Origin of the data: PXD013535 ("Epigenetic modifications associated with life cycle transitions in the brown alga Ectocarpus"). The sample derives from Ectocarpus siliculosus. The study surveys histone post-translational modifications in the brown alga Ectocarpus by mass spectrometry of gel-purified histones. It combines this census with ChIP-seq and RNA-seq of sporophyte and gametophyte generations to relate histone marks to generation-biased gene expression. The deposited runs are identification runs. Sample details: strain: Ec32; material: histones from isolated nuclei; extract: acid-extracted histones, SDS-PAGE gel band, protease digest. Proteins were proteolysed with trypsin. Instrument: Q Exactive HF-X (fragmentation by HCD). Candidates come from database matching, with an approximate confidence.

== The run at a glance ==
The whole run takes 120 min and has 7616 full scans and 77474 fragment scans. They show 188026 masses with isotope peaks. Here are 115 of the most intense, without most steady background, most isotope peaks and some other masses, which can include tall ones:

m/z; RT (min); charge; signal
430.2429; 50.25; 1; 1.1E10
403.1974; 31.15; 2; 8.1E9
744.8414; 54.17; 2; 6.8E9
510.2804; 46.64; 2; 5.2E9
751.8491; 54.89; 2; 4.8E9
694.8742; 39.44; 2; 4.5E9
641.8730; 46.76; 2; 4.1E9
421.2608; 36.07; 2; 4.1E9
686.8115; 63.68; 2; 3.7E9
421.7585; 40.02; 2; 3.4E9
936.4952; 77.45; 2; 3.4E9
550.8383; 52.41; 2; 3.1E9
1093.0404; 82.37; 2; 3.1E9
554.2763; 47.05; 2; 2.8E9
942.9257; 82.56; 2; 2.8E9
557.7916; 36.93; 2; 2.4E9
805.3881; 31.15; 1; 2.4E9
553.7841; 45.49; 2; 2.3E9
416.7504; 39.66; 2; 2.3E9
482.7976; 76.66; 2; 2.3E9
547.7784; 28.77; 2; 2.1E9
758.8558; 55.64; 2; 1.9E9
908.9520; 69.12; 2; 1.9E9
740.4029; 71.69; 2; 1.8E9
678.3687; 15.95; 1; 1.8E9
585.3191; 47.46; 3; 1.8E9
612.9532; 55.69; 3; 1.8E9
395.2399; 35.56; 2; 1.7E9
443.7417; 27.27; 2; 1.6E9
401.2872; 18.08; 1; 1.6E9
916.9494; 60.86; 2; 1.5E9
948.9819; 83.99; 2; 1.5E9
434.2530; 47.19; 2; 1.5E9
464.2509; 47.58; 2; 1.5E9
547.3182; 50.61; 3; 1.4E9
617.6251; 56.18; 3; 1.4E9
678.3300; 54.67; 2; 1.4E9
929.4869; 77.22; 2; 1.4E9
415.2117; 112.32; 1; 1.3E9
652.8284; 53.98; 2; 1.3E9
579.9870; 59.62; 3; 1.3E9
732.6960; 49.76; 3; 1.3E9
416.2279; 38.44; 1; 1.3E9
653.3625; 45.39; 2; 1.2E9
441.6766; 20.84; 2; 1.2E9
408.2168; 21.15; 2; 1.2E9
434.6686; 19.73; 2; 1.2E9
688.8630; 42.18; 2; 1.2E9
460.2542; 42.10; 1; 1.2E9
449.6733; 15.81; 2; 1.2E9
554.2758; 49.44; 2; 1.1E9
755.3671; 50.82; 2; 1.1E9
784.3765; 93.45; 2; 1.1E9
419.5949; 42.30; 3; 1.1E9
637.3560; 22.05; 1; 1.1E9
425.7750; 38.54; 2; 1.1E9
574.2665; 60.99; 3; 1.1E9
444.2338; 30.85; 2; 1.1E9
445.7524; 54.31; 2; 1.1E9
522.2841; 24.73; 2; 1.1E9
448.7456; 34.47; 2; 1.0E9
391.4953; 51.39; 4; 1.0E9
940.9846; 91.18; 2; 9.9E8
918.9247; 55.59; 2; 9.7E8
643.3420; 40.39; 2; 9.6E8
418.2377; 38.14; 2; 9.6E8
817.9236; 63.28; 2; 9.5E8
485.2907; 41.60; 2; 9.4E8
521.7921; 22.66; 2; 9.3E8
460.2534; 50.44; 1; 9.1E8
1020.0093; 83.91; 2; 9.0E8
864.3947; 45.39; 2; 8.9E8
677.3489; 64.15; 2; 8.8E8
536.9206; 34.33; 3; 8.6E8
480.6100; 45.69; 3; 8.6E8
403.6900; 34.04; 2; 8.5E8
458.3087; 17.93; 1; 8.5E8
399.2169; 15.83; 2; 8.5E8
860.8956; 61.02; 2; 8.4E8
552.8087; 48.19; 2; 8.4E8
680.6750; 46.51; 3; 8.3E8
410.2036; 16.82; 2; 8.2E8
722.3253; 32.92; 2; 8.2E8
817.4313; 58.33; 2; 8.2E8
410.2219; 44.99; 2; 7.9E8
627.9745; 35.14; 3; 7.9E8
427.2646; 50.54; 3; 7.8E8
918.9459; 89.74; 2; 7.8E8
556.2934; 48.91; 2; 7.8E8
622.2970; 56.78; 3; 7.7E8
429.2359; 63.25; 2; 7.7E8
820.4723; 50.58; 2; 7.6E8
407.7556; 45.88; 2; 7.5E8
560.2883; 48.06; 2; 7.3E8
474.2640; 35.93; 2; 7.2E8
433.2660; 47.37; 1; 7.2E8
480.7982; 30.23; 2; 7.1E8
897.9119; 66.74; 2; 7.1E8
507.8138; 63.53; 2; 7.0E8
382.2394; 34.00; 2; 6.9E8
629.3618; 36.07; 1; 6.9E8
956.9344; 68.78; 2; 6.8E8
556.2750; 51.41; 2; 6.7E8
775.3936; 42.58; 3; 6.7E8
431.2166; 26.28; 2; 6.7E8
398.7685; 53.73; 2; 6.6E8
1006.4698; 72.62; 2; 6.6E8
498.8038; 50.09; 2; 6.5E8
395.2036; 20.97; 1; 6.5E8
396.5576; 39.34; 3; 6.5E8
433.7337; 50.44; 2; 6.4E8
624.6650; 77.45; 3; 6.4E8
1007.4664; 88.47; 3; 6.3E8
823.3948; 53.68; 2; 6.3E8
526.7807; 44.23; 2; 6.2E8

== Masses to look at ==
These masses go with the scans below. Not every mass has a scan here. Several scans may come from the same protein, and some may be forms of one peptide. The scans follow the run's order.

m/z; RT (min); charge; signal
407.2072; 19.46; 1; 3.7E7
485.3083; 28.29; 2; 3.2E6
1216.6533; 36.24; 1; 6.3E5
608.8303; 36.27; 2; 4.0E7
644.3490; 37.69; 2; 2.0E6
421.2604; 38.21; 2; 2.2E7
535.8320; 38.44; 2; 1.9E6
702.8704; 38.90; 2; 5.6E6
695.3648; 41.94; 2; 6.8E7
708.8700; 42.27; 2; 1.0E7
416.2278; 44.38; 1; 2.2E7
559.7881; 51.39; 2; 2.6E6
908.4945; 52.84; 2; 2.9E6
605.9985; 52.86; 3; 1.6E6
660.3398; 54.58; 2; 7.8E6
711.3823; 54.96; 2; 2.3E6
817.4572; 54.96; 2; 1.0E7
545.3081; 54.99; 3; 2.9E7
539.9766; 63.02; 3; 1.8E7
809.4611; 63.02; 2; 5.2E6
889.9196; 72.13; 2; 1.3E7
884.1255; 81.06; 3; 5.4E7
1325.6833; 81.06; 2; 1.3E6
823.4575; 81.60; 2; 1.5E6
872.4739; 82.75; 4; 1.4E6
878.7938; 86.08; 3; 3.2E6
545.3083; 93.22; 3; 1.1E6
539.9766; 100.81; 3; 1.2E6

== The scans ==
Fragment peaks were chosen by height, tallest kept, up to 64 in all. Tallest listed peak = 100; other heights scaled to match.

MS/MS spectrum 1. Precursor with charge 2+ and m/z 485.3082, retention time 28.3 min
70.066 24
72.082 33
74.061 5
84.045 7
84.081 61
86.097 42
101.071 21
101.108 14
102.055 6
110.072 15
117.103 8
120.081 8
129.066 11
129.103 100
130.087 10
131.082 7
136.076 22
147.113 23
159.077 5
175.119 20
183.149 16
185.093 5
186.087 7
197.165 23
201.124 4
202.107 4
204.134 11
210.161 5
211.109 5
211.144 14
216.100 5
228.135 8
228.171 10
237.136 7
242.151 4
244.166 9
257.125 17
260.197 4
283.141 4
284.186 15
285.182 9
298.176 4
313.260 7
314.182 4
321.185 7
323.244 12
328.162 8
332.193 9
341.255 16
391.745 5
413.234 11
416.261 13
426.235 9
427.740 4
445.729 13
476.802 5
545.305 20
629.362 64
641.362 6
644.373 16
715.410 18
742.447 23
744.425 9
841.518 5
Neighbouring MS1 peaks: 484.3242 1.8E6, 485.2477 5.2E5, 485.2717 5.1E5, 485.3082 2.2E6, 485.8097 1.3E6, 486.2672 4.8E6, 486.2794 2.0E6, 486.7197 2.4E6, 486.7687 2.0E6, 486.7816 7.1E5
Putative IDs: {"KVIPSLQGK": "very strong, 99%"}
Protein: Glyceraldehyde-3-phosphate dehydrogenase (GAP, D7FSU9)
Assigned peaks: 70.066 is P immonium, 72.082 is V immonium, 84.045 is Q-17 immonium, 84.081 is K-17 immonium, 86.097 is L/I immonium, 101.071 is Q immonium, 101.108 is a1, 129.103 is y1-18, 130.087 is y1-17, 147.113 is y1, 204.134 is y2, 210.161 is b2-18, 211.144 is b2-17, 228.171 is b2, 298.176 is internal IPS, 313.260 is a3, 314.182 is y3-18, 323.244 is b3-18, 332.193 is y3, 341.255 is b3, 426.235 is internal PSLQ, 629.362 is y6, 742.447 is y7, 841.518 is y8

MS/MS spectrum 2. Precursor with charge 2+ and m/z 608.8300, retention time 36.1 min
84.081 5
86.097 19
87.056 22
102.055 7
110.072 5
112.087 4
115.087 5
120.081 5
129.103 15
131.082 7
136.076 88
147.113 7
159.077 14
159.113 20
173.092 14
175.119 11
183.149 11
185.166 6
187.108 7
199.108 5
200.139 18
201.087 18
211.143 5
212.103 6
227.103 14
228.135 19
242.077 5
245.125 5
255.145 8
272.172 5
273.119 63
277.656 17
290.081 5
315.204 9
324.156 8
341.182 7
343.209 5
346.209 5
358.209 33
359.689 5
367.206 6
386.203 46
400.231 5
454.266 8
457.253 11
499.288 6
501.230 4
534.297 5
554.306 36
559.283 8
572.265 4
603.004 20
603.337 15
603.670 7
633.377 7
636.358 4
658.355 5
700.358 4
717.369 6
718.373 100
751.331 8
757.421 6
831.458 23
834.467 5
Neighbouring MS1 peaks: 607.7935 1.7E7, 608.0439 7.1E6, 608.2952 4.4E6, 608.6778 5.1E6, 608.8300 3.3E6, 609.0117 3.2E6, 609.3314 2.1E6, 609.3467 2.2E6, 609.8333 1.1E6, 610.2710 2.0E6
Putative IDs: {"SANIIPSSTGAAK": "very strong, 99%"}
Protein: Glyceraldehyde-3-phosphate dehydrogenase (GAP, D7FSU9)
Assigned peaks: 84.081 is K-17 immonium, 86.097 is L/I immonium, 87.056 is N immonium, 129.103 is y1-18, 131.082 is a2, 147.113 is y1, 159.077 is b2, 200.139 is y2-18, 245.125 is a3, 273.119 is b3, 346.209 is y4, 358.209 is a4, 359.689 is y8^2, 386.203 is b4, 499.288 is b5, 501.230 is internal PSSTGA, 700.358 is y8-18, 718.373 is y8, 831.458 is y9

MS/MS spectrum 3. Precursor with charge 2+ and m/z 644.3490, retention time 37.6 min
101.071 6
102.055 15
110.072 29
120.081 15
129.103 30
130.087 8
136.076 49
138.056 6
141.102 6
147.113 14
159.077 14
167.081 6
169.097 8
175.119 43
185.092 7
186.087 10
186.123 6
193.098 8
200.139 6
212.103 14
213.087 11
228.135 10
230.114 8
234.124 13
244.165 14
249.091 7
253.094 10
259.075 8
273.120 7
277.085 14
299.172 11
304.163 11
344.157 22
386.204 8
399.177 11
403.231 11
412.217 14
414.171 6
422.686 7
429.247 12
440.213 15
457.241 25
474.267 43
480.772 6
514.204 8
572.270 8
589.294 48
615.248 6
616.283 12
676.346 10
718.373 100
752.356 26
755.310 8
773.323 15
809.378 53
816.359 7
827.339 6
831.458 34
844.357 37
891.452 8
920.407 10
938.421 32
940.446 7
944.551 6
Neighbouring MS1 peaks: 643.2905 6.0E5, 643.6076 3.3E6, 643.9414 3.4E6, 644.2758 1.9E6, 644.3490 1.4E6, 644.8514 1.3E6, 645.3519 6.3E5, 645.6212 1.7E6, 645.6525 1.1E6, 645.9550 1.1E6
Compared with scan 2, this peptide measures about 71.04 Da heavier. The peaks in common include that scan's y1, y8 and y9. Shifted by that mass: scan 2's b2 to 230.114 (b3 here), b3 to 344.157 (b4 here), b4 to 457.241 (b5 here).
Putative IDs: {"ASANIIPSSTGAAK": "strong, 90%"}
Protein: Glyceraldehyde-3-phosphate dehydrogenase (GAP, D7FSU9)
Assigned peaks: 129.103 is y1-18, 130.087 is y1-17, 147.113 is y1, 159.077 is b2, 200.139 is y2-18, 212.103 is b3-18, 230.114 is b3, 273.120 is internal SAN, 299.172 is internal ANI, 344.157 is b4, 386.204 is internal SANI, 429.247 is y5-18, 440.213 is b5-17, 457.241 is b5, 718.373 is y8, 831.458 is y9, 944.551 is y10

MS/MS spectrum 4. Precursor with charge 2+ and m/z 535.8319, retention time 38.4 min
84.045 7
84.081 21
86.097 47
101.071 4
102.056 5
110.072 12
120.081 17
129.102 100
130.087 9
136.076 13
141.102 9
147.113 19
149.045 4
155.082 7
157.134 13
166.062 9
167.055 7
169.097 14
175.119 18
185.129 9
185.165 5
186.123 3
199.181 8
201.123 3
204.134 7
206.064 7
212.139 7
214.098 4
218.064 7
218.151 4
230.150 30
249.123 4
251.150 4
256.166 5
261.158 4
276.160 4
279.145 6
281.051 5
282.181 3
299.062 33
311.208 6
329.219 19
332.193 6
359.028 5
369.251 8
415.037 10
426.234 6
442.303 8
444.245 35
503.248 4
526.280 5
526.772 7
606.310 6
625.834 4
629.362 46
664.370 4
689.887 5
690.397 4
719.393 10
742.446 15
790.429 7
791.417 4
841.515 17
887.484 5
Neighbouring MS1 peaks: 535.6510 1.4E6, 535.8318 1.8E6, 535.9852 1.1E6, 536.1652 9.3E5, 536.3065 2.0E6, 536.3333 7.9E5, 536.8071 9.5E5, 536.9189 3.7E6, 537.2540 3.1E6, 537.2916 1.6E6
Relative to scan 1, this peptide measures about 101.05 Da heavier. Recurring here: scan 1's y1, y2, y3, y6, y7 and y8. Moved by the same mass: scan 1's b2 to 329.219 (b3 here), b3 to 442.303 (b4 here).
Putative IDs: {"TKVIPSLQGK": "very strong, 99%"}
Protein: Glyceraldehyde-3-phosphate dehydrogenase (GAP, D7FSU9)
Assigned peaks: 84.045 is Q-17 immonium, 84.081 is K-17 immonium, 86.097 is L/I immonium, 101.071 is Q immonium, 129.102 is y1-18, 130.087 is y1-17, 147.113 is y1, 186.123 is y2-18, 204.134 is y2, 212.139 is b2-18, 230.150 is b2, 311.208 is b3-18, 329.219 is b3, 332.193 is y3, 426.234 is internal PSLQ, 442.303 is b4, 629.362 is y6, 742.446 is y7, 841.515 is y8

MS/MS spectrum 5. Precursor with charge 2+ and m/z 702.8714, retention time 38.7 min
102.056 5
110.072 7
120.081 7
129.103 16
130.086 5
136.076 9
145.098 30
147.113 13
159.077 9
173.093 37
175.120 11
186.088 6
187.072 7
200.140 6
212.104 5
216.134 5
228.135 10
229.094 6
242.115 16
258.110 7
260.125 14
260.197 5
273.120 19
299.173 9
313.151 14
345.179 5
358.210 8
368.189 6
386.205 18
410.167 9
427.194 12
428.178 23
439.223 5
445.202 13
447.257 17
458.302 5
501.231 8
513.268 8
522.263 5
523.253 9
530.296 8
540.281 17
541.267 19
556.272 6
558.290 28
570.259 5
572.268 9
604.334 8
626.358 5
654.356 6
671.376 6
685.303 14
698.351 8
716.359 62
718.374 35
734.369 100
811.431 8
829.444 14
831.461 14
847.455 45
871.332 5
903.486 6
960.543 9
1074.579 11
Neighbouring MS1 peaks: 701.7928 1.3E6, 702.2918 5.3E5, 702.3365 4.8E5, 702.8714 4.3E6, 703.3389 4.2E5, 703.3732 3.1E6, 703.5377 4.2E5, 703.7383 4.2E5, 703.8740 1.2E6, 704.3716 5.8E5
Putative IDs: {"TASANIIP[Oxidation]SSTGAAK": "moderate, 70%", "other": "very weak, 30%"}
Protein: Glyceraldehyde-3-phosphate dehydrogenase (GAP, D7FSU9), if the peptide is right
Assigned peaks: 129.103 is y1-18, 130.086 is y1-17, 145.098 is a2, 147.113 is y1, 159.077 is internal AS, 173.093 is b2, 186.088 is internal AN, 200.140 is y2-18, 228.135 is internal NI, 242.115 is b3-18, 260.125 is b3, 273.120 is internal SAN, 299.173 is internal ANI, 313.151 is b4-18, 386.205 is internal SANI, 427.194 is b5-18, 428.178 is b5-17, 445.202 is b5, 447.257 is y5, 530.296 is a6, 540.281 is b6-18, 541.267 is b6-17, 558.290 is b6, 671.376 is b7, 716.359 is y8-18, 734.369 is y8, 829.444 is y9-18, 847.455 is y9, 960.543 is y10, 1074.579 is y11

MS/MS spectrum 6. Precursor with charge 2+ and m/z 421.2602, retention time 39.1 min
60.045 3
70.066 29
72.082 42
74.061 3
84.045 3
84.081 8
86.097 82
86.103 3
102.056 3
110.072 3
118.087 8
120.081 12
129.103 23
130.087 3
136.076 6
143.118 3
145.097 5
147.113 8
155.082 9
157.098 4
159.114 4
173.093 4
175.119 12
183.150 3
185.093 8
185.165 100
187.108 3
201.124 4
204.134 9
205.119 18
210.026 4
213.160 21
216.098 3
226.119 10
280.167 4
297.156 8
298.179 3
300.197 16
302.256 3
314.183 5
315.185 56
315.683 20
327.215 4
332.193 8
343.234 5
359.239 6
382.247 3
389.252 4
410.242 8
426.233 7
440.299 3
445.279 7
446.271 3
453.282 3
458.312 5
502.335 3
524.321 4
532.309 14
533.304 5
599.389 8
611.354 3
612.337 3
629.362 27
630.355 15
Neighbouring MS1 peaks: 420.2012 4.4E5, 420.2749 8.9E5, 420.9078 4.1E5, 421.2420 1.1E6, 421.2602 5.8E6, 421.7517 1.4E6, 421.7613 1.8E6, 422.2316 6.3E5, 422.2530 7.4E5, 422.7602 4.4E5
Against scan 1, the neutral mass is about 128.10 Da lighter. The peaks in common include that scan's y1, y2, y3 and y6. Moved by the same mass: scan 1's b3 to 213.160 (b2 here).
Putative IDs: {"VIPSLQGK": "very strong, 99%"}
Protein: Glyceraldehyde-3-phosphate dehydrogenase (GAP, D7FSU9)
Assigned peaks: 60.045 is S immonium, 70.066 is P immonium, 72.082 is V immonium, 84.045 is Q-17 immonium, 84.081 is K-17 immonium, 86.097 is L/I immonium, 129.103 is y1-18, 130.087 is y1-17, 147.113 is y1, 157.098 is internal PS-28, 185.093 is internal PS, 185.165 is a2, 187.108 is y2-17, 201.124 is internal SL, 204.134 is y2, 213.160 is b2, 280.167 is internal IPS-18, 298.179 is internal IPS, 314.183 is y3-18, 315.185 is y6^2, 332.193 is y3, 426.233 is internal PSLQ, 445.279 is y4, 532.309 is y5, 611.354 is y6-18, 612.337 is y6-17, 629.362 is y6

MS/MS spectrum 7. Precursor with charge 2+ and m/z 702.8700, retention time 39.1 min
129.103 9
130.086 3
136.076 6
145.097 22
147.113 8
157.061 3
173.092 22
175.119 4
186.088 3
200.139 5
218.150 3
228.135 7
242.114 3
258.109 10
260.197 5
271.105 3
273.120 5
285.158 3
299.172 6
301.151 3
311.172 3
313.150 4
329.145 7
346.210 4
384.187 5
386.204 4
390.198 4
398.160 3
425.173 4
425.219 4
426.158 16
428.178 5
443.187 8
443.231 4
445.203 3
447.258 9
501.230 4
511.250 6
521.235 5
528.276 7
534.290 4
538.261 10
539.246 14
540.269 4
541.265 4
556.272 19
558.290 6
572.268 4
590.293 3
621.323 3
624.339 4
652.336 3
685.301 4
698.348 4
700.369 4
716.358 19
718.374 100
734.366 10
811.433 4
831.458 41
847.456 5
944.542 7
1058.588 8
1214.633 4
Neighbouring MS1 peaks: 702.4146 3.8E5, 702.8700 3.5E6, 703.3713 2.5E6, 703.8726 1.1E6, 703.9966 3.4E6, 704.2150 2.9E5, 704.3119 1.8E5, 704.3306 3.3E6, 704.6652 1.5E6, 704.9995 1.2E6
Putative IDs: no confident match

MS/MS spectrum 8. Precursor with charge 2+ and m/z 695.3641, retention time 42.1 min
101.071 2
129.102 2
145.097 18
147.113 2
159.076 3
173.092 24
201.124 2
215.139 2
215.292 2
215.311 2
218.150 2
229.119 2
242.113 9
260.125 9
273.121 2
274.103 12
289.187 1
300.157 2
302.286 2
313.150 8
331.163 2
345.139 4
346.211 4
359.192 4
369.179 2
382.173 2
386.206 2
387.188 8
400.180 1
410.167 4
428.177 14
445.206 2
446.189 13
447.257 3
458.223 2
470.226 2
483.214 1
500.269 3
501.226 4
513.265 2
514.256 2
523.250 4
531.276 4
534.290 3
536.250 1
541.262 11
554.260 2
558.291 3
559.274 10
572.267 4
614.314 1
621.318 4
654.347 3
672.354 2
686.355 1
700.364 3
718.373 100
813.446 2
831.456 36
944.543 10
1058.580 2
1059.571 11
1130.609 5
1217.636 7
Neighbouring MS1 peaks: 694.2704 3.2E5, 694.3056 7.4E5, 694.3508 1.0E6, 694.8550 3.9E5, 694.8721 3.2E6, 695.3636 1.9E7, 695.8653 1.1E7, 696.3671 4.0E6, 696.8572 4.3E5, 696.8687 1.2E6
Relative to scan 3, the neutral mass is about 102.03 Da heavier. Shared peaks include that scan's y1, y8, y9 and y10. Moved by the same mass: that scan's b4 to 446.189 (b5 here), b5 to 559.274 (b6 here).
Putative IDs: {"TASAN[Deamidated]IIPSSTGAAK": "very strong, 99%"}
Protein: Glyceraldehyde-3-phosphate dehydrogenase (GAP, D7FSU9)
Assigned peaks: 129.102 is y1-18, 145.097 is a2, 147.113 is y1, 159.076 is internal AS, 173.092 is b2, 201.124 is y2-17, 218.150 is y2, 229.119 is internal N[Deamidated]I, 242.113 is b3-18, 260.125 is b3, 274.103 is internal SAN[Deamidated], 289.187 is y3, 300.157 is internal AN[Deamidated]I, 313.150 is b4-18, 331.163 is b4, 345.139 is internal ASAN[Deamidated], 346.211 is y4, 387.188 is internal SAN[Deamidated]I, 428.177 is b5-18, 446.189 is b5, 447.257 is y5, 531.276 is a6, 534.290 is y6, 541.262 is b6-18, 559.274 is b6, 621.318 is y7, 654.347 is b7-18, 672.354 is b7, 686.355 is p-18^2, 700.364 is y8-18, 718.373 is y8, 813.446 is y9-18, 831.456 is y9, 944.543 is y10, 1059.571 is y11, 1130.609 is y12, 1217.636 is y13

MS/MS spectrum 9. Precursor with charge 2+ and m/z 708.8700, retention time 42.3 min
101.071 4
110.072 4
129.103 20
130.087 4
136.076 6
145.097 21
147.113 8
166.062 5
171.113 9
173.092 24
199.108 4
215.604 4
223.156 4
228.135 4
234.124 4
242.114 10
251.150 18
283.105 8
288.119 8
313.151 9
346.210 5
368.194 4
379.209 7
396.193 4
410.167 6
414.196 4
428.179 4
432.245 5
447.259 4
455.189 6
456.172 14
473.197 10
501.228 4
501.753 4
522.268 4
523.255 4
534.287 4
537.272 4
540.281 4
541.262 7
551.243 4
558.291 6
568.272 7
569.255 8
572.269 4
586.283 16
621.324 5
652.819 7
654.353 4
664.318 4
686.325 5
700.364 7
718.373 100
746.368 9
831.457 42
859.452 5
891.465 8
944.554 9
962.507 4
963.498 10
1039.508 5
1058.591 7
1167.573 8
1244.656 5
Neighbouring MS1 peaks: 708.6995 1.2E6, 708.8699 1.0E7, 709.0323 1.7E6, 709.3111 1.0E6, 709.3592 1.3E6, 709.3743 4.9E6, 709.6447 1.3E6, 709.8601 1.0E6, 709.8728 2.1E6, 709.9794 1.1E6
Relative to scan 8, the neutral mass is about 27.01 Da heavier. Shared peaks include scan 8's y1, y4, y5, y6, y7, y8, y9 and y10. Moved by the same mass: scan 8's b5 to 473.197, b6 to 586.283, y13 to 1244.656.
Putative IDs: {"TAS[Formyl]ANIIPSSTGAAK": "strong, 85%", "other": "very weak, 15%"}
Protein: Glyceraldehyde-3-phosphate dehydrogenase (GAP, D7FSU9)
Assigned peaks: 129.103 is y1-18, 130.087 is y1-17, 145.097 is a2, 147.113 is y1, 173.092 is b2, 228.135 is internal NI, 288.119 is b3, 346.210 is y4, 414.196 is internal S[Formyl]ANI, 447.259 is y5, 455.189 is b5-18, 456.172 is b5-17, 473.197 is b5, 501.228 is internal PSSTGA, 534.287 is y6, 558.291 is a6, 568.272 is b6-18, 569.255 is b6-17, 586.283 is b6, 621.324 is y7, 700.364 is p-17^2, 718.373 is y8, 831.457 is y9, 944.554 is y10, 1058.591 is y11, 1244.656 is y13

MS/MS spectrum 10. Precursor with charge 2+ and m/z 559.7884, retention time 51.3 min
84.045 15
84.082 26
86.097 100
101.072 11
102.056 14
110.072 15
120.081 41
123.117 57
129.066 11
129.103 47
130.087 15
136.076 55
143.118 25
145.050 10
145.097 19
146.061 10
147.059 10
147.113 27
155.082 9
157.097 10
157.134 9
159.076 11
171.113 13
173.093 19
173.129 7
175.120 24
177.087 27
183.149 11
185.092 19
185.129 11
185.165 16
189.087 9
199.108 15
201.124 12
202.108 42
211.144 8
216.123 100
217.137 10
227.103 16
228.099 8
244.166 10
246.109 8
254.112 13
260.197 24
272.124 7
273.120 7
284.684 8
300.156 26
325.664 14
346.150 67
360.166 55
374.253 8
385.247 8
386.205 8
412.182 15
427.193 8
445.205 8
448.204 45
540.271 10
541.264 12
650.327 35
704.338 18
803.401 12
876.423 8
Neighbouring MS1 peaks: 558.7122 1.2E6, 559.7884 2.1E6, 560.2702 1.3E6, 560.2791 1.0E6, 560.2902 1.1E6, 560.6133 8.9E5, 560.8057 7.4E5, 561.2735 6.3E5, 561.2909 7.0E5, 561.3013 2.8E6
Putative IDs: {"TASANIIPSSTG": "moderate, 80%", "other": "very weak, 20%"}
Protein: Glyceraldehyde-3-phosphate dehydrogenase (GAP, D7FSU9), if the peptide is right
Assigned peaks: 86.097 is L/I immonium, 145.097 is a2, 155.082 is b2-18, 159.076 is y2-18, 173.093 is b2, 177.087 is y2, 246.109 is y3-18, 254.112 is internal PSS-18, 272.124 is internal PSS, 273.120 is internal SAN, 386.205 is internal SANI, 427.193 is b5-18, 445.205 is b5, 448.204 is y5, 540.271 is b6-18, 541.264 is b6-17

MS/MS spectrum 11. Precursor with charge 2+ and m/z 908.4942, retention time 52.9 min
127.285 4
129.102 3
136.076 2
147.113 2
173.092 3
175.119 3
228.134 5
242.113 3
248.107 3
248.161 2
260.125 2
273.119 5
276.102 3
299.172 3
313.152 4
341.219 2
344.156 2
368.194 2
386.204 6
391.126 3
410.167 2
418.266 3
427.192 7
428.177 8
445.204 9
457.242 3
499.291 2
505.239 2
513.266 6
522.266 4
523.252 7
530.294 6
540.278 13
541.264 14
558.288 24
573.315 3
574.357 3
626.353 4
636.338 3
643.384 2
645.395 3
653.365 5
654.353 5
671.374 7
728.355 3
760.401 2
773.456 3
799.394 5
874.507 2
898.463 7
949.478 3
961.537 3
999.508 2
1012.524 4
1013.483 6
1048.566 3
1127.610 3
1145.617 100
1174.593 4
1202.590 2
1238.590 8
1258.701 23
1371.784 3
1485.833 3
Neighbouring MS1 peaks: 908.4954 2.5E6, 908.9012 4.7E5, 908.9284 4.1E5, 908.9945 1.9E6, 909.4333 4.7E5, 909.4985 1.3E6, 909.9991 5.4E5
Compared with scan 8, the neutral mass is about 426.26 Da heavier. The peaks in common include scan 8's b2, b3 and y1. Moved by the same mass: scan 8's y11 to 1485.833 (y15 here).
Putative IDs: {"TASANIIPSSTGAAK[Formyl]AVTK": "strong, 90%"}
Protein: Glyceraldehyde-3-phosphate dehydrogenase (GAP, D7FSU9)
Assigned peaks: 129.102 is y1-18, 147.113 is y1, 173.092 is b2, 228.134 is internal NI, 242.113 is b3-18, 248.161 is y2, 260.125 is b3, 273.119 is internal SAN, 299.172 is internal ANI, 313.152 is b4-18, 341.219 is internal NII, 344.156 is internal ASAN, 386.204 is internal SANI, 418.266 is y4, 427.192 is b5-18, 428.177 is b5-17, 445.204 is b5, 530.294 is a6, 540.278 is b6-18, 541.264 is b6-17, 558.288 is b6, 573.315 is y12^2, 574.357 is y5, 645.395 is y6, 653.365 is b7-18, 654.353 is b7-17, 671.374 is b7, 773.456 is y8, 874.507 is y9, 961.537 is y10, 1048.566 is y11, 1127.610 is y12-18, 1145.617 is y12, 1258.701 is y13, 1371.784 is y14, 1485.833 is y15

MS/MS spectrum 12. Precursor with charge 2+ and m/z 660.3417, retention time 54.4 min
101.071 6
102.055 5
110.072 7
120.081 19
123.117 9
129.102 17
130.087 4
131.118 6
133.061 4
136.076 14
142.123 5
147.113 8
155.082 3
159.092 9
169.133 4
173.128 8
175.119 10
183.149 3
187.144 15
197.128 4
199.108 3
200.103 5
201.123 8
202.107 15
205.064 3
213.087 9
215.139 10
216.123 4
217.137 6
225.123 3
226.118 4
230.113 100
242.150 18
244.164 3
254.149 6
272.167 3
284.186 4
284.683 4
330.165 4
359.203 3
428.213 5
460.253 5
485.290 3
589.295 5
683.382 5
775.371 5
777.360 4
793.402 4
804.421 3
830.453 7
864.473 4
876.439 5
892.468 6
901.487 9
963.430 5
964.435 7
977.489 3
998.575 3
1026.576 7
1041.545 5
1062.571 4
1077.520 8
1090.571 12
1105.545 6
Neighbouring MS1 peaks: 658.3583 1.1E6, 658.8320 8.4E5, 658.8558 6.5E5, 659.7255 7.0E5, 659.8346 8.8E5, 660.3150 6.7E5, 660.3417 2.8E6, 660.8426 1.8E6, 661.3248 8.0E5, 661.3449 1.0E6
Putative IDs: {"LTGM[Oxidation]AFRVPTPN": "very strong, 99%"}
Protein: Glyceraldehyde-3-phosphate dehydrogenase (GAP, D7FSU9)
Assigned peaks: 120.081 is F immonium, 133.061 is y1, 187.144 is a2, 197.128 is b2-18, 199.108 is internal PT, 205.064 is internal GM[Oxidation], 213.087 is y2-17, 215.139 is b2, 230.113 is y2, 244.164 is a3, 254.149 is b3-18, 428.213 is y4, 683.382 is y6, 793.402 is b7, 830.453 is y7, 864.473 is a8, 892.468 is b8, 901.487 is y8, 1026.576 is b10-64, 1041.545 is y10-64, 1062.571 is a10, 1090.571 is b10, 1105.545 is y10

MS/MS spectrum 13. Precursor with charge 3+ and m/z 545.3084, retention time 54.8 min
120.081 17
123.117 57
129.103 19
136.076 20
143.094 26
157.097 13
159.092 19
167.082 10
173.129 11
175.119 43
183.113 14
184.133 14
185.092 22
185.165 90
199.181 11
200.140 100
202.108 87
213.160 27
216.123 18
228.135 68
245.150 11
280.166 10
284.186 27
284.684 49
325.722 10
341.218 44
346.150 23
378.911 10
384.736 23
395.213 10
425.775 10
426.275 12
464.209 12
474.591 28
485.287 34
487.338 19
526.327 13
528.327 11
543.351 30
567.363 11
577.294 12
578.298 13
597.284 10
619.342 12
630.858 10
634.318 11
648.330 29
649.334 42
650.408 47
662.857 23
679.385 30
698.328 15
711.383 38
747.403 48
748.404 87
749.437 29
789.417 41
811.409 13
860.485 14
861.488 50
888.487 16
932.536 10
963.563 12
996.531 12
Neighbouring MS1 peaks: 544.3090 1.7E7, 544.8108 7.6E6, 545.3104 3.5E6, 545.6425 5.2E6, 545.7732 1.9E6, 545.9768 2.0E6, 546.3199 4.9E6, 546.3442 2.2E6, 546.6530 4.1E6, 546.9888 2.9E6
Compared with scan 6, this peptide measures about 792.40 Da heavier. Shared peaks include that scan's b2. Moved by the same mass, divided by the ion's charge: that scan's y2 to 996.531 (y9 here), y6^2 to 711.383 (y13^2 here).
Putative IDs: {"VIPSLQGKLTGM[Oxidation]AFR": "very strong, 99%"}
Protein: Glyceraldehyde-3-phosphate dehydrogenase (GAP, D7FSU9)
Assigned peaks: 120.081 is F immonium, 175.119 is y1, 185.165 is a2, 213.160 is b2, 474.591 is y13^3, 597.284 is y5, 619.342 is y11^2, 630.858 is y12-64^2, 662.857 is y12^2, 679.385 is y13-64^2, 698.328 is y6, 711.383 is y13^2, 811.409 is y7, 932.536 is y9-64, 996.531 is y9
Looks chimeric with: NLIVAISSDR, 2+, precursor 544.31. Ions: 228.135 is b2, 341.218 is b3, 464.209 is y4, 577.294 is y5, 648.330 is y6, 747.403 is y7, 860.485 is y8

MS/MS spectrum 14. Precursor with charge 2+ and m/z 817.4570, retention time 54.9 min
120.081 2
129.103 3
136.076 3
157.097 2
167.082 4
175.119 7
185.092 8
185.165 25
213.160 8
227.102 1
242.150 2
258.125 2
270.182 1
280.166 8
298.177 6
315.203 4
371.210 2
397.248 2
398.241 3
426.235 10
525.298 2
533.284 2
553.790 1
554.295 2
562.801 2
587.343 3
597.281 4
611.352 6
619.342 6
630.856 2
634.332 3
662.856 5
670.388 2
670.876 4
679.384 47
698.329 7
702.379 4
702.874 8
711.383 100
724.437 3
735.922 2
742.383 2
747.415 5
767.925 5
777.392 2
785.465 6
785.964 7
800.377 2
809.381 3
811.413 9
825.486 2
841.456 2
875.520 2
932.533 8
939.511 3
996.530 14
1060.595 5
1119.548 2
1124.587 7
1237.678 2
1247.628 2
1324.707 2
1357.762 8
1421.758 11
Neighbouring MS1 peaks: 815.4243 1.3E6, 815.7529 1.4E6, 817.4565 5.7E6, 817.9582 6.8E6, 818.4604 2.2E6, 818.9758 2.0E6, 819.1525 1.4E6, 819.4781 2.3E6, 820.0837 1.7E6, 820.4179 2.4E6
The same neutral mass as scan 13, in a different charge state and at about the same time. Recurring here: scan 13's y1, y5, y6, y7, y9, y11^2, y12^2 and y13^2.
Putative IDs: {"VIPSLQGKLTGM[Oxidation]AFR": "very strong, 99%"}
Protein: Glyceraldehyde-3-phosphate dehydrogenase (GAP, D7FSU9)
Assigned peaks: 120.081 is F immonium, 157.097 is internal PS-28, 167.082 is internal PS-18, 175.119 is y1, 185.092 is internal PS, 185.165 is a2, 213.160 is b2, 242.150 is internal LQ, 280.166 is internal IPS-18, 298.177 is internal IPS, 397.248 is b4, 426.235 is internal PSLQ, 533.284 is y5-64, 553.790 is y10-18^2, 562.801 is y10^2, 587.343 is y11-64^2, 597.281 is y5, 611.352 is internal PSLQGK, 619.342 is y11^2, 630.856 is y12-64^2, 634.332 is y6-64, 662.856 is y12^2, 679.384 is y13-64^2, 698.329 is y6, 702.379 is y13-18^2, 702.874 is y13-17^2, 711.383 is y13^2, 735.922 is y14-64^2, 747.415 is y7-64, 767.925 is y14^2, 785.465 is p-64^2, 785.964 is p-64^2+i, 811.413 is y7, 932.533 is y9-64, 939.511 is y8, 996.530 is y9, 1060.595 is y10-64, 1124.587 is y10, 1237.678 is y11, 1324.707 is y12, 1357.762 is y13-64, 1421.758 is y13

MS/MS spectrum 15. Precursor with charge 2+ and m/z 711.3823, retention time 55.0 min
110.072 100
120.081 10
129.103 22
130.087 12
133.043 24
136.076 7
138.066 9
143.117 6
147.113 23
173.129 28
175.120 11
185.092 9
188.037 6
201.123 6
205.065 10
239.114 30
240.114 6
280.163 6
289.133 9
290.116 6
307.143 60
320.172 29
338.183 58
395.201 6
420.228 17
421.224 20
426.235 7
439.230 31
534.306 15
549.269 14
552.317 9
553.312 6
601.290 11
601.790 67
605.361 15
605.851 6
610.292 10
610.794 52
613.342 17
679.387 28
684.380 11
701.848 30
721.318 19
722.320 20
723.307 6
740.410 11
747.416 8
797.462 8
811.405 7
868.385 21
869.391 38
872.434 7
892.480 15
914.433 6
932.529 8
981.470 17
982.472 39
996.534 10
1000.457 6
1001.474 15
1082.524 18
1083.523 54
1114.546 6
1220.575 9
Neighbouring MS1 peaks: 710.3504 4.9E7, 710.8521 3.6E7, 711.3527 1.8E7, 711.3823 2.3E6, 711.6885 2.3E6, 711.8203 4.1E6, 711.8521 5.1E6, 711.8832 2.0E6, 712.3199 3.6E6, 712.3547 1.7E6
Putative IDs: {"PSLQGKLTGM[Oxidation]AFR": "very weak, 30%", "other": "moderate, 70%"}
Protein: Glyceraldehyde-3-phosphate dehydrogenase (GAP, D7FSU9), if the peptide is right
Assigned peaks: 120.081 is F immonium, 175.120 is y1, 185.092 is b2, 280.163 is b3-18, 426.235 is b4, 679.387 is p-64^2, 747.416 is y7-64, 811.405 is y7, 932.529 is y9-64, 996.534 is y9

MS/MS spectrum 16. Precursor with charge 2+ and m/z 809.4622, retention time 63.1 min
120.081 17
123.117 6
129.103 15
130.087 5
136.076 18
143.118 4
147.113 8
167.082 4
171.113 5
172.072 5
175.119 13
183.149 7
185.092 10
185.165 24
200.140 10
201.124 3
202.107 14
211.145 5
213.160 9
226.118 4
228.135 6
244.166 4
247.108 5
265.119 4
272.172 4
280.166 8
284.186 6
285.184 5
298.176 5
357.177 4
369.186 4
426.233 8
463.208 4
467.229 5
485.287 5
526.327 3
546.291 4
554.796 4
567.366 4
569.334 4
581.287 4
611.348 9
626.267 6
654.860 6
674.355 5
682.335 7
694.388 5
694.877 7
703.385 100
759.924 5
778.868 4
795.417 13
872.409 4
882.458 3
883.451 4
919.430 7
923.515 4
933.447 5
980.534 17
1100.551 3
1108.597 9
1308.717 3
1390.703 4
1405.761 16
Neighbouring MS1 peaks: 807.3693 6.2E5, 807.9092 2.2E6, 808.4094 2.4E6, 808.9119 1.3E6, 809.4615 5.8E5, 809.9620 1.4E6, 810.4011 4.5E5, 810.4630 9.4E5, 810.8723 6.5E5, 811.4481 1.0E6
Compared with scan 14, this peptide measures about 15.99 Da lighter. Shared peaks include scan 14's b2 and y1. Moved by the same mass: that scan's y5 to 581.287, y6 to 682.335, y7 to 795.417, y8 to 923.515, y9 to 980.534.
Putative IDs: {"VIPSLQGKLTGMAFR": "very strong, 99%"}
Protein: Glyceraldehyde-3-phosphate dehydrogenase (GAP, D7FSU9)
Assigned peaks: 120.081 is F immonium, 167.082 is internal PS-18, 175.119 is y1, 183.149 is internal IP-28, 185.092 is internal PS, 185.165 is a2, 201.124 is internal SL, 211.145 is internal IP, 213.160 is b2, 280.166 is internal IPS-18, 298.176 is internal IPS, 426.233 is internal PSLQ, 546.291 is y10-17^2, 554.796 is y10^2, 581.287 is y5, 611.348 is y11^2, 654.860 is y12^2, 682.335 is y6, 694.388 is y13-18^2, 694.877 is y13-17^2, 703.385 is y13^2, 759.924 is y14^2, 795.417 is y7, 923.515 is y8, 980.534 is y9, 1108.597 is y10, 1308.717 is y12, 1405.761 is y13

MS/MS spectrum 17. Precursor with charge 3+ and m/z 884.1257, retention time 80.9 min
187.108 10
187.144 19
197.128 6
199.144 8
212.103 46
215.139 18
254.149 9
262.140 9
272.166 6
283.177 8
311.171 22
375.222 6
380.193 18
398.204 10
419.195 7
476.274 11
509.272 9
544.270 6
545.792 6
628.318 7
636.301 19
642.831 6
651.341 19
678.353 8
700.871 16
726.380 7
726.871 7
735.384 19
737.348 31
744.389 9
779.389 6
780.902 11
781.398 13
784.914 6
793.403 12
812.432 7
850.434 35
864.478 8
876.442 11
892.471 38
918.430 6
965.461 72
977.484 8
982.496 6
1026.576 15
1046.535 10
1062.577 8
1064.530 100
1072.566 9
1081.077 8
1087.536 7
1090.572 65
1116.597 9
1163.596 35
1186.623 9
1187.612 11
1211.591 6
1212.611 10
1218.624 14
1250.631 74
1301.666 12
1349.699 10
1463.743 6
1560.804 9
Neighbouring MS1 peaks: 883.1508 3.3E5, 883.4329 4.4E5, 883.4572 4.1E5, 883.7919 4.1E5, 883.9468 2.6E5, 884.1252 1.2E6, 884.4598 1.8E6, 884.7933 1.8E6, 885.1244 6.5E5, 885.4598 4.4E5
Against scan 12, the neutral mass is about 1330.69 Da heavier. Recurring here: scan 12's b2, b7, b8 and b10. Moved by the same mass: that scan's y1 to 1463.743 (y13 here), y2 to 1560.804 (y14 here).
Putative IDs: {"LTGM[Oxidation]AFRVPTPNVSVVDLTC[Carbamidomethyl]TLDK": "very strong, 99%"}
Protein: Glyceraldehyde-3-phosphate dehydrogenase (GAP, D7FSU9)
Assigned peaks: 187.108 is internal VS, 187.144 is a2, 197.128 is b2-18, 199.144 is internal VV, 212.103 is internal PN, 215.139 is b2, 254.149 is b3-18, 262.140 is y2, 311.171 is internal PNV, 375.222 is y3, 398.204 is internal PNVS, 419.195 is b4, 476.274 is y4, 509.272 is internal PTPNV, 545.792 is b10^2, 636.301 is y5, 642.831 is b12-17^2, 651.341 is b12^2, 700.871 is b13^2, 735.384 is b14-18^2, 737.348 is y6, 744.389 is b14^2, 780.902 is y14^2, 781.398 is y14^2+i, 784.914 is b15-18^2, 793.403 is b7, 850.434 is y7, 864.478 is a8, 892.471 is b8, 965.461 is y8, 1026.576 is b10-64, 1062.577 is a10, 1064.530 is y9, 1072.566 is b10-18, 1081.077 is y19^2, 1090.572 is b10, 1116.597 is y20^2, 1163.596 is y10, 1186.623 is y22-64^2, 1187.612 is b11, 1218.624 is y22^2, 1250.631 is y11, 1301.666 is b12, 1349.699 is y12, 1463.743 is y13, 1560.804 is y14

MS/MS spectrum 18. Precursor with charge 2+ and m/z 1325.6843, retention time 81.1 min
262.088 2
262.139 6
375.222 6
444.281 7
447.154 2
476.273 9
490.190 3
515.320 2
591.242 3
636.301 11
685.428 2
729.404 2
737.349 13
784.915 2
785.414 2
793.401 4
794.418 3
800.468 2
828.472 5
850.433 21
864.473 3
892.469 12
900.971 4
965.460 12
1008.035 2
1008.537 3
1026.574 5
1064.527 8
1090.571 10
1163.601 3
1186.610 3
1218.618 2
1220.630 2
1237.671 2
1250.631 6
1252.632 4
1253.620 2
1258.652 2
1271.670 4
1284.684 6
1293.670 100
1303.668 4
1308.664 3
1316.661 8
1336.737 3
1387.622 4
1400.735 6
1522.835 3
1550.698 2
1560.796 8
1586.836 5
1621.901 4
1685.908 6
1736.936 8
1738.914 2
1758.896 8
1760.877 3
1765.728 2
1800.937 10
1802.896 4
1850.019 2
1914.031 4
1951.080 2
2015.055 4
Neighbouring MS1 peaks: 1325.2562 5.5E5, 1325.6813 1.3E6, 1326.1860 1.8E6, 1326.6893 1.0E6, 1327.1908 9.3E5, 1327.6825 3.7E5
Same neutral mass as scan 17, at another charge and at about the same time. Recurring here: scan 17's y6, y7, y8, y9, y10, y11, y14 and y22^2.
Putative IDs: {"LTGM[Oxidation]AFRVPTPNVSVVDLTC[Carbamidomethyl]TLDK": "very strong, 99%"}
Protein: Glyceraldehyde-3-phosphate dehydrogenase (GAP, D7FSU9)
Assigned peaks: 262.088 is internal TC[Carbamidomethyl], 262.139 is y2, 375.222 is y3, 476.273 is y4, 636.301 is y5, 729.404 is b7-64, 737.349 is y6, 784.915 is b15-18^2, 785.414 is b15-17^2, 793.401 is b7, 828.472 is b8-64, 850.433 is y7, 864.473 is a8, 892.469 is b8, 900.971 is b17^2, 965.460 is y8, 1008.035 is b19^2, 1008.537 is b19^2+i, 1026.574 is b10-64, 1064.527 is y9, 1090.571 is b10, 1163.601 is y10, 1186.610 is b22-17^2, 1218.618 is y22^2, 1237.671 is b12-64, 1250.631 is y11, 1252.632 is b23^2, 1336.737 is b13-64, 1400.735 is b13, 1522.835 is b15-64, 1560.796 is y14, 1586.836 is b15, 1621.901 is b16-64, 1685.908 is b16, 1736.936 is b17-64, 1758.896 is y16, 1800.937 is b17, 1850.019 is b18-64, 1914.031 is b18, 2015.055 is b19

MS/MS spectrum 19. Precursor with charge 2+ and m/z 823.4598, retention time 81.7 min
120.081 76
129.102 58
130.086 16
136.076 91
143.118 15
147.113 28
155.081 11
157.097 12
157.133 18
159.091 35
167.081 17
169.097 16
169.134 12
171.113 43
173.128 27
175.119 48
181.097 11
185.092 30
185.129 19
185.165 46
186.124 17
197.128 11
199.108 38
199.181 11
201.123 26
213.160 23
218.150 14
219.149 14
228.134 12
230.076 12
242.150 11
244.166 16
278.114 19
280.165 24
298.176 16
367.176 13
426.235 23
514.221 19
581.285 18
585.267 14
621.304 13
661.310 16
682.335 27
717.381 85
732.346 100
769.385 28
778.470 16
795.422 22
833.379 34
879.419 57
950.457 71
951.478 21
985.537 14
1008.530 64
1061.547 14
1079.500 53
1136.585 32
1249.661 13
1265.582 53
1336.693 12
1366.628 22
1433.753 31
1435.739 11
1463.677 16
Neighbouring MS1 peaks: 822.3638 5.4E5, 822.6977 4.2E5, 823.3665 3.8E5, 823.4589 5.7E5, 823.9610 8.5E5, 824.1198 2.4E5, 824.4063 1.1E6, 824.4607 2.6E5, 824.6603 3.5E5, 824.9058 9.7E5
Relative to scan 16, the neutral mass is about 28.00 Da heavier. The peaks in common include scan 16's b2, y1, y5, y6 and y7. Moved by the same mass, divided by the ion's charge: scan 16's y9 to 1008.530, y10 to 1136.585, y12 to 1336.693, y13 to 1433.753, y13^2 to 717.381.
Putative IDs: {"VIPSLQGK[Formyl]LTGMAFR": "strong, 85%", "other": "very weak, 15%"}
Protein: Glyceraldehyde-3-phosphate dehydrogenase (GAP, D7FSU9)
Assigned peaks: 120.081 is F immonium, 175.119 is y1, 185.165 is a2, 213.160 is b2, 280.165 is internal IPS-18, 298.176 is internal IPS, 426.235 is internal PSLQ, 581.285 is y5, 682.335 is y6, 717.381 is y13^2, 795.422 is y7, 1008.530 is y9, 1136.585 is y10, 1249.661 is y11, 1336.693 is y12, 1433.753 is y13

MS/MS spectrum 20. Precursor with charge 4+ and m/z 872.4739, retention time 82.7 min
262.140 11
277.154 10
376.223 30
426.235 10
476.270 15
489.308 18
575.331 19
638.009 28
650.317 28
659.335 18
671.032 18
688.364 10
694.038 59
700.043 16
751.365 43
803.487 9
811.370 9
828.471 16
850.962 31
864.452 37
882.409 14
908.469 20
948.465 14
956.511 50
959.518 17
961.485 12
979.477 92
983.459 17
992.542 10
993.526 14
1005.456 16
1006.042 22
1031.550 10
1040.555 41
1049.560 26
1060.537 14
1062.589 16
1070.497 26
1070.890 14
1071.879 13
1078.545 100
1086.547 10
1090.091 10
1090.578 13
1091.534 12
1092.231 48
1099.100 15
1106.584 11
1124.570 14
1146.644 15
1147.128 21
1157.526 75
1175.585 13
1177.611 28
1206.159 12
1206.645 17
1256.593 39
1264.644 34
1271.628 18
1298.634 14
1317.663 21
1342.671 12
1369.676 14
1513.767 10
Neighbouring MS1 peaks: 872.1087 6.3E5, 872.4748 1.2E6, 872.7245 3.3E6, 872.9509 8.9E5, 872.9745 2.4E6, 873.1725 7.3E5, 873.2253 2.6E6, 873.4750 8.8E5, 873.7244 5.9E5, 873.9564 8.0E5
Putative IDs: {"VIPSLQGKLTGM[Oxidation]AFRVPTPNVSVVDLTC[Propionamide]TLDK": "very weak, 35%", "other": "moderate, 65%"}
Protein: Glyceraldehyde-3-phosphate dehydrogenase (GAP, D7FSU9), if the peptide is right
Assigned peaks: 262.140 is y2, 426.235 is internal PSLQ, 476.270 is y4, 650.317 is y5, 751.365 is y6, 864.452 is y7, 979.477 is y8, 1060.537 is y9-18, 1062.589 is b20^2, 1078.545 is y9, 1147.128 is b22-17^2, 1177.611 is y10, 1264.644 is y11

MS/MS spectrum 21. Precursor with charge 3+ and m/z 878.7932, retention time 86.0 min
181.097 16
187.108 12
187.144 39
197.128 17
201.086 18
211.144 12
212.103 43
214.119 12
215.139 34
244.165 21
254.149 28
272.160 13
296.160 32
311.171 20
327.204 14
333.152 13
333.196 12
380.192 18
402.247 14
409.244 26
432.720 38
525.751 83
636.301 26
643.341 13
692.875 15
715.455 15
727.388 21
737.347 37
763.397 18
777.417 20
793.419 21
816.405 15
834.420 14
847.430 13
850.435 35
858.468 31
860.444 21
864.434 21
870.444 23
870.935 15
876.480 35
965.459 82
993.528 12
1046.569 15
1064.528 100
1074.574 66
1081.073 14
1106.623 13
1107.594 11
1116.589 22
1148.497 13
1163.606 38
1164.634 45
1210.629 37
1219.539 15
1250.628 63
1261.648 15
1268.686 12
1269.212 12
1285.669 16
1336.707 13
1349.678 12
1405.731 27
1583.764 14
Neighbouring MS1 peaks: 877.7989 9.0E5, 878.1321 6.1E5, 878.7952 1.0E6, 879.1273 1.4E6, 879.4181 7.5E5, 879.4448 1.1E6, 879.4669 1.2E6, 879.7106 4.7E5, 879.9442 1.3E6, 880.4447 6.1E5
Compared with scan 18, this peptide measures about 16.00 Da lighter. The peaks in common include scan 18's y5, y6, y7, y8, y9, y10 and y11. Moved by the same mass, divided by the ion's charge: scan 18's b7 to 777.417, b8 to 876.480, b10 to 1074.574, y22^2 to 1210.629.
Putative IDs: {"LTGMAFRVPTPNVSVVDLTC[Carbamidomethyl]TLDK": "very strong, 99%"}
Protein: Glyceraldehyde-3-phosphate dehydrogenase (GAP, D7FSU9)
Assigned peaks: 187.108 is internal VS, 187.144 is a2, 197.128 is b2-18, 212.103 is internal PN, 214.119 is internal NV, 215.139 is b2, 244.165 is a3, 254.149 is b3-18, 272.160 is b3, 296.160 is internal PTP, 311.171 is internal PNV, 636.301 is y5, 643.341 is b12^2, 692.875 is b13^2, 727.388 is b14-18^2, 737.347 is y6, 777.417 is b7, 850.435 is y7, 858.468 is b8-18, 870.935 is y16-18^2, 876.480 is b8, 965.459 is y8, 1064.528 is y9, 1074.574 is b10, 1081.073 is y19^2, 1107.594 is y20-18^2, 1116.589 is y20^2, 1163.606 is y10, 1210.629 is y22^2, 1250.628 is y11, 1285.669 is b12

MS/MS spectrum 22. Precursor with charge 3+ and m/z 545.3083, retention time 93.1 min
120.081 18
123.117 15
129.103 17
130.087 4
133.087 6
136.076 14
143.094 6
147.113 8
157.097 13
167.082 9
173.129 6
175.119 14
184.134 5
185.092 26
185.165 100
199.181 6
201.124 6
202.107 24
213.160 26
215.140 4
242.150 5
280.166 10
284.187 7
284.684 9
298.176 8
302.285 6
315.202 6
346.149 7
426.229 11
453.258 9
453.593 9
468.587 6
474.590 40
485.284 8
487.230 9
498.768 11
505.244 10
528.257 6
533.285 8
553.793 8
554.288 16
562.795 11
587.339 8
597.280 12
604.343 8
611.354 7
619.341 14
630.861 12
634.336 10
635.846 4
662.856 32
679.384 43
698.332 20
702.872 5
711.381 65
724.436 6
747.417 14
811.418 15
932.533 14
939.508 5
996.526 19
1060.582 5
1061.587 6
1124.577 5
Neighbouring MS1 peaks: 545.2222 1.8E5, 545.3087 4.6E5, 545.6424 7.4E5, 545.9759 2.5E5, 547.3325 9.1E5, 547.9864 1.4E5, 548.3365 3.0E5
Same precursor as scan 13, but 38 min later. The peaks in common include that scan's y5, y6, y7, y9, y11^2, y12^2, y13^2 and y13^3.
Putative IDs: {"VIPSLQGKLTGM[Oxidation]AFR": "very strong, 99%"}
Protein: Glyceraldehyde-3-phosphate dehydrogenase (GAP, D7FSU9)
Assigned peaks: 120.081 is F immonium, 157.097 is internal PS-28, 167.082 is internal PS-18, 173.129 is internal SL-28, 175.119 is y1, 185.092 is internal PS, 185.165 is a2, 201.124 is internal SL, 213.160 is b2, 215.140 is internal LT, 242.150 is internal LQ, 280.166 is internal IPS-18, 298.176 is internal IPS, 474.590 is y13^3, 498.768 is y9^2, 533.285 is y5-64, 553.793 is y10-18^2, 554.288 is y10-17^2, 562.795 is y10^2, 587.339 is y11-64^2, 597.280 is y5, 611.354 is internal PSLQGK, 619.341 is y11^2, 630.861 is y12-64^2, 662.856 is y12^2, 679.384 is y13-64^2, 698.332 is y6, 702.872 is y13-17^2, 711.381 is y13^2, 747.417 is y7-64, 811.418 is y7, 932.533 is y9-64, 939.508 is y8, 996.526 is y9, 1124.577 is y10

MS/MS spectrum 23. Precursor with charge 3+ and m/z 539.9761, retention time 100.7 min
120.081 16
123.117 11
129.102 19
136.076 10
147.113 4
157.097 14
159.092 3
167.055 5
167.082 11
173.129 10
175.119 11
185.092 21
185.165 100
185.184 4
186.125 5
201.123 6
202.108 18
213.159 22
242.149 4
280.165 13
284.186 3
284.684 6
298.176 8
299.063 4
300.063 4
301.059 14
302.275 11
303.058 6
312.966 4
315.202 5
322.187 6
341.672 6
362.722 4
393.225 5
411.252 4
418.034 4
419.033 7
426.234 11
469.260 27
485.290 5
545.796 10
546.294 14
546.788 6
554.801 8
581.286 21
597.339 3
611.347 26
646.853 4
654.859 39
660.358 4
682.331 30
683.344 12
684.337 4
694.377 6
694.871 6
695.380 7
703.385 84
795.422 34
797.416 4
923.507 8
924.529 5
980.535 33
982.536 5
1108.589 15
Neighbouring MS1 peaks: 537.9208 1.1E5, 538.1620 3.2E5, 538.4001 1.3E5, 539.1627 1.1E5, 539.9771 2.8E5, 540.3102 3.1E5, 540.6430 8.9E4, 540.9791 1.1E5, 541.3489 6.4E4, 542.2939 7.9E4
The same neutral mass as scan 16, at another charge, but 38 min later. Shared peaks include that scan's y7, y8, y9, y10, y10^2, y11^2, y12^2 and y13^2.
Putative IDs: {"VIPSLQGKLTGMAFR": "very strong, 99%"}
Protein: Glyceraldehyde-3-phosphate dehydrogenase (GAP, D7FSU9)
Assigned peaks: 120.081 is F immonium, 157.097 is internal PS-28, 167.082 is internal PS-18, 173.129 is internal SL-28, 175.119 is y1, 185.092 is internal PS, 185.165 is a2, 186.125 is internal GK, 201.123 is internal SL, 213.159 is b2, 242.149 is internal LQ, 280.165 is internal IPS-18, 298.176 is internal IPS, 322.187 is y2, 341.672 is y6^2, 393.225 is y3, 426.234 is internal PSLQ, 469.260 is y13^3, 545.796 is y10-18^2, 546.294 is y10-17^2, 554.801 is y10^2, 581.286 is y5, 611.347 is y11^2, 654.859 is y12^2, 682.331 is y6, 694.377 is y13-18^2, 694.871 is y13-17^2, 703.385 is y13^2, 795.422 is y7, 923.507 is y8, 980.535 is y9, 1108.589 is y10

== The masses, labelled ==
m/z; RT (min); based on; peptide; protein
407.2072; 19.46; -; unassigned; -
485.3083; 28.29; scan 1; KVIPSLQGK; GAP
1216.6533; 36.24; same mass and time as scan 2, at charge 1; SANIIPSSTGAAK; GAP
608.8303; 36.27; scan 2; SANIIPSSTGAAK; GAP
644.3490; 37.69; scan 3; ASANIIPSSTGAAK; GAP
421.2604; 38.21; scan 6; VIPSLQGK; GAP
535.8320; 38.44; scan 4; TKVIPSLQGK; GAP
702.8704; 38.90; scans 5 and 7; TASANIIP[Oxidation]SSTGAAK (uncertain); GAP, if the peptide is right
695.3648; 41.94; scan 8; TASAN[Deamidated]IIPSSTGAAK; GAP
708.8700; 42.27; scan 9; TAS[Formyl]ANIIPSSTGAAK; GAP
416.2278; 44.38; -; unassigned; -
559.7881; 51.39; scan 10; TASANIIPSSTG (uncertain); GAP, if the peptide is right
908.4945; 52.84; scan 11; TASANIIPSSTGAAK[Formyl]AVTK; GAP
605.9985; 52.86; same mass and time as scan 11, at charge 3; TASANIIPSSTGAAK[Formyl]AVTK; GAP
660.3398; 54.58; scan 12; LTGM[Oxidation]AFRVPTPN; GAP
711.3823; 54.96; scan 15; PSLQGKLTGM[Oxidation]AFR (only a guess); GAP, if the peptide is right
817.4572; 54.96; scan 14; VIPSLQGKLTGM[Oxidation]AFR; GAP
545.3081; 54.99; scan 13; VIPSLQGKLTGM[Oxidation]AFR; GAP
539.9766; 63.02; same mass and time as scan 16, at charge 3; VIPSLQGKLTGMAFR; GAP
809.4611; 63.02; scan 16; VIPSLQGKLTGMAFR; GAP
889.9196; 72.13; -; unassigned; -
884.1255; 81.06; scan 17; LTGM[Oxidation]AFRVPTPNVSVVDLTC[Carbamidomethyl]TLDK; GAP
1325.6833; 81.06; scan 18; LTGM[Oxidation]AFRVPTPNVSVVDLTC[Carbamidomethyl]TLDK; GAP
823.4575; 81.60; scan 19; VIPSLQGK[Formyl]LTGMAFR; GAP
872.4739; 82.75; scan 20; VIPSLQGKLTGM[Oxidation]AFRVPTPNVSVVDLTC[Propionamide]TLDK (only a guess); GAP, if the peptide is right
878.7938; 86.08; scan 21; LTGMAFRVPTPNVSVVDLTC[Carbamidomethyl]TLDK; GAP
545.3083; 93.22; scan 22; VIPSLQGKLTGM[Oxidation]AFR; GAP
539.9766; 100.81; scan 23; VIPSLQGKLTGMAFR; GAP

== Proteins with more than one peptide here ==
- Scans 1, 2, 3, 4, 6, 8, 9, 11, 12, 13, 14, 16, 17, 18, 19, 21, 22 and 23: 10 peptides of Glyceraldehyde-3-phosphate dehydrogenase (GAP, D7FSU9). These scans cover residues 243-293 of its 385 residues. Scans 5, 10, 15 and 20 may belong here too.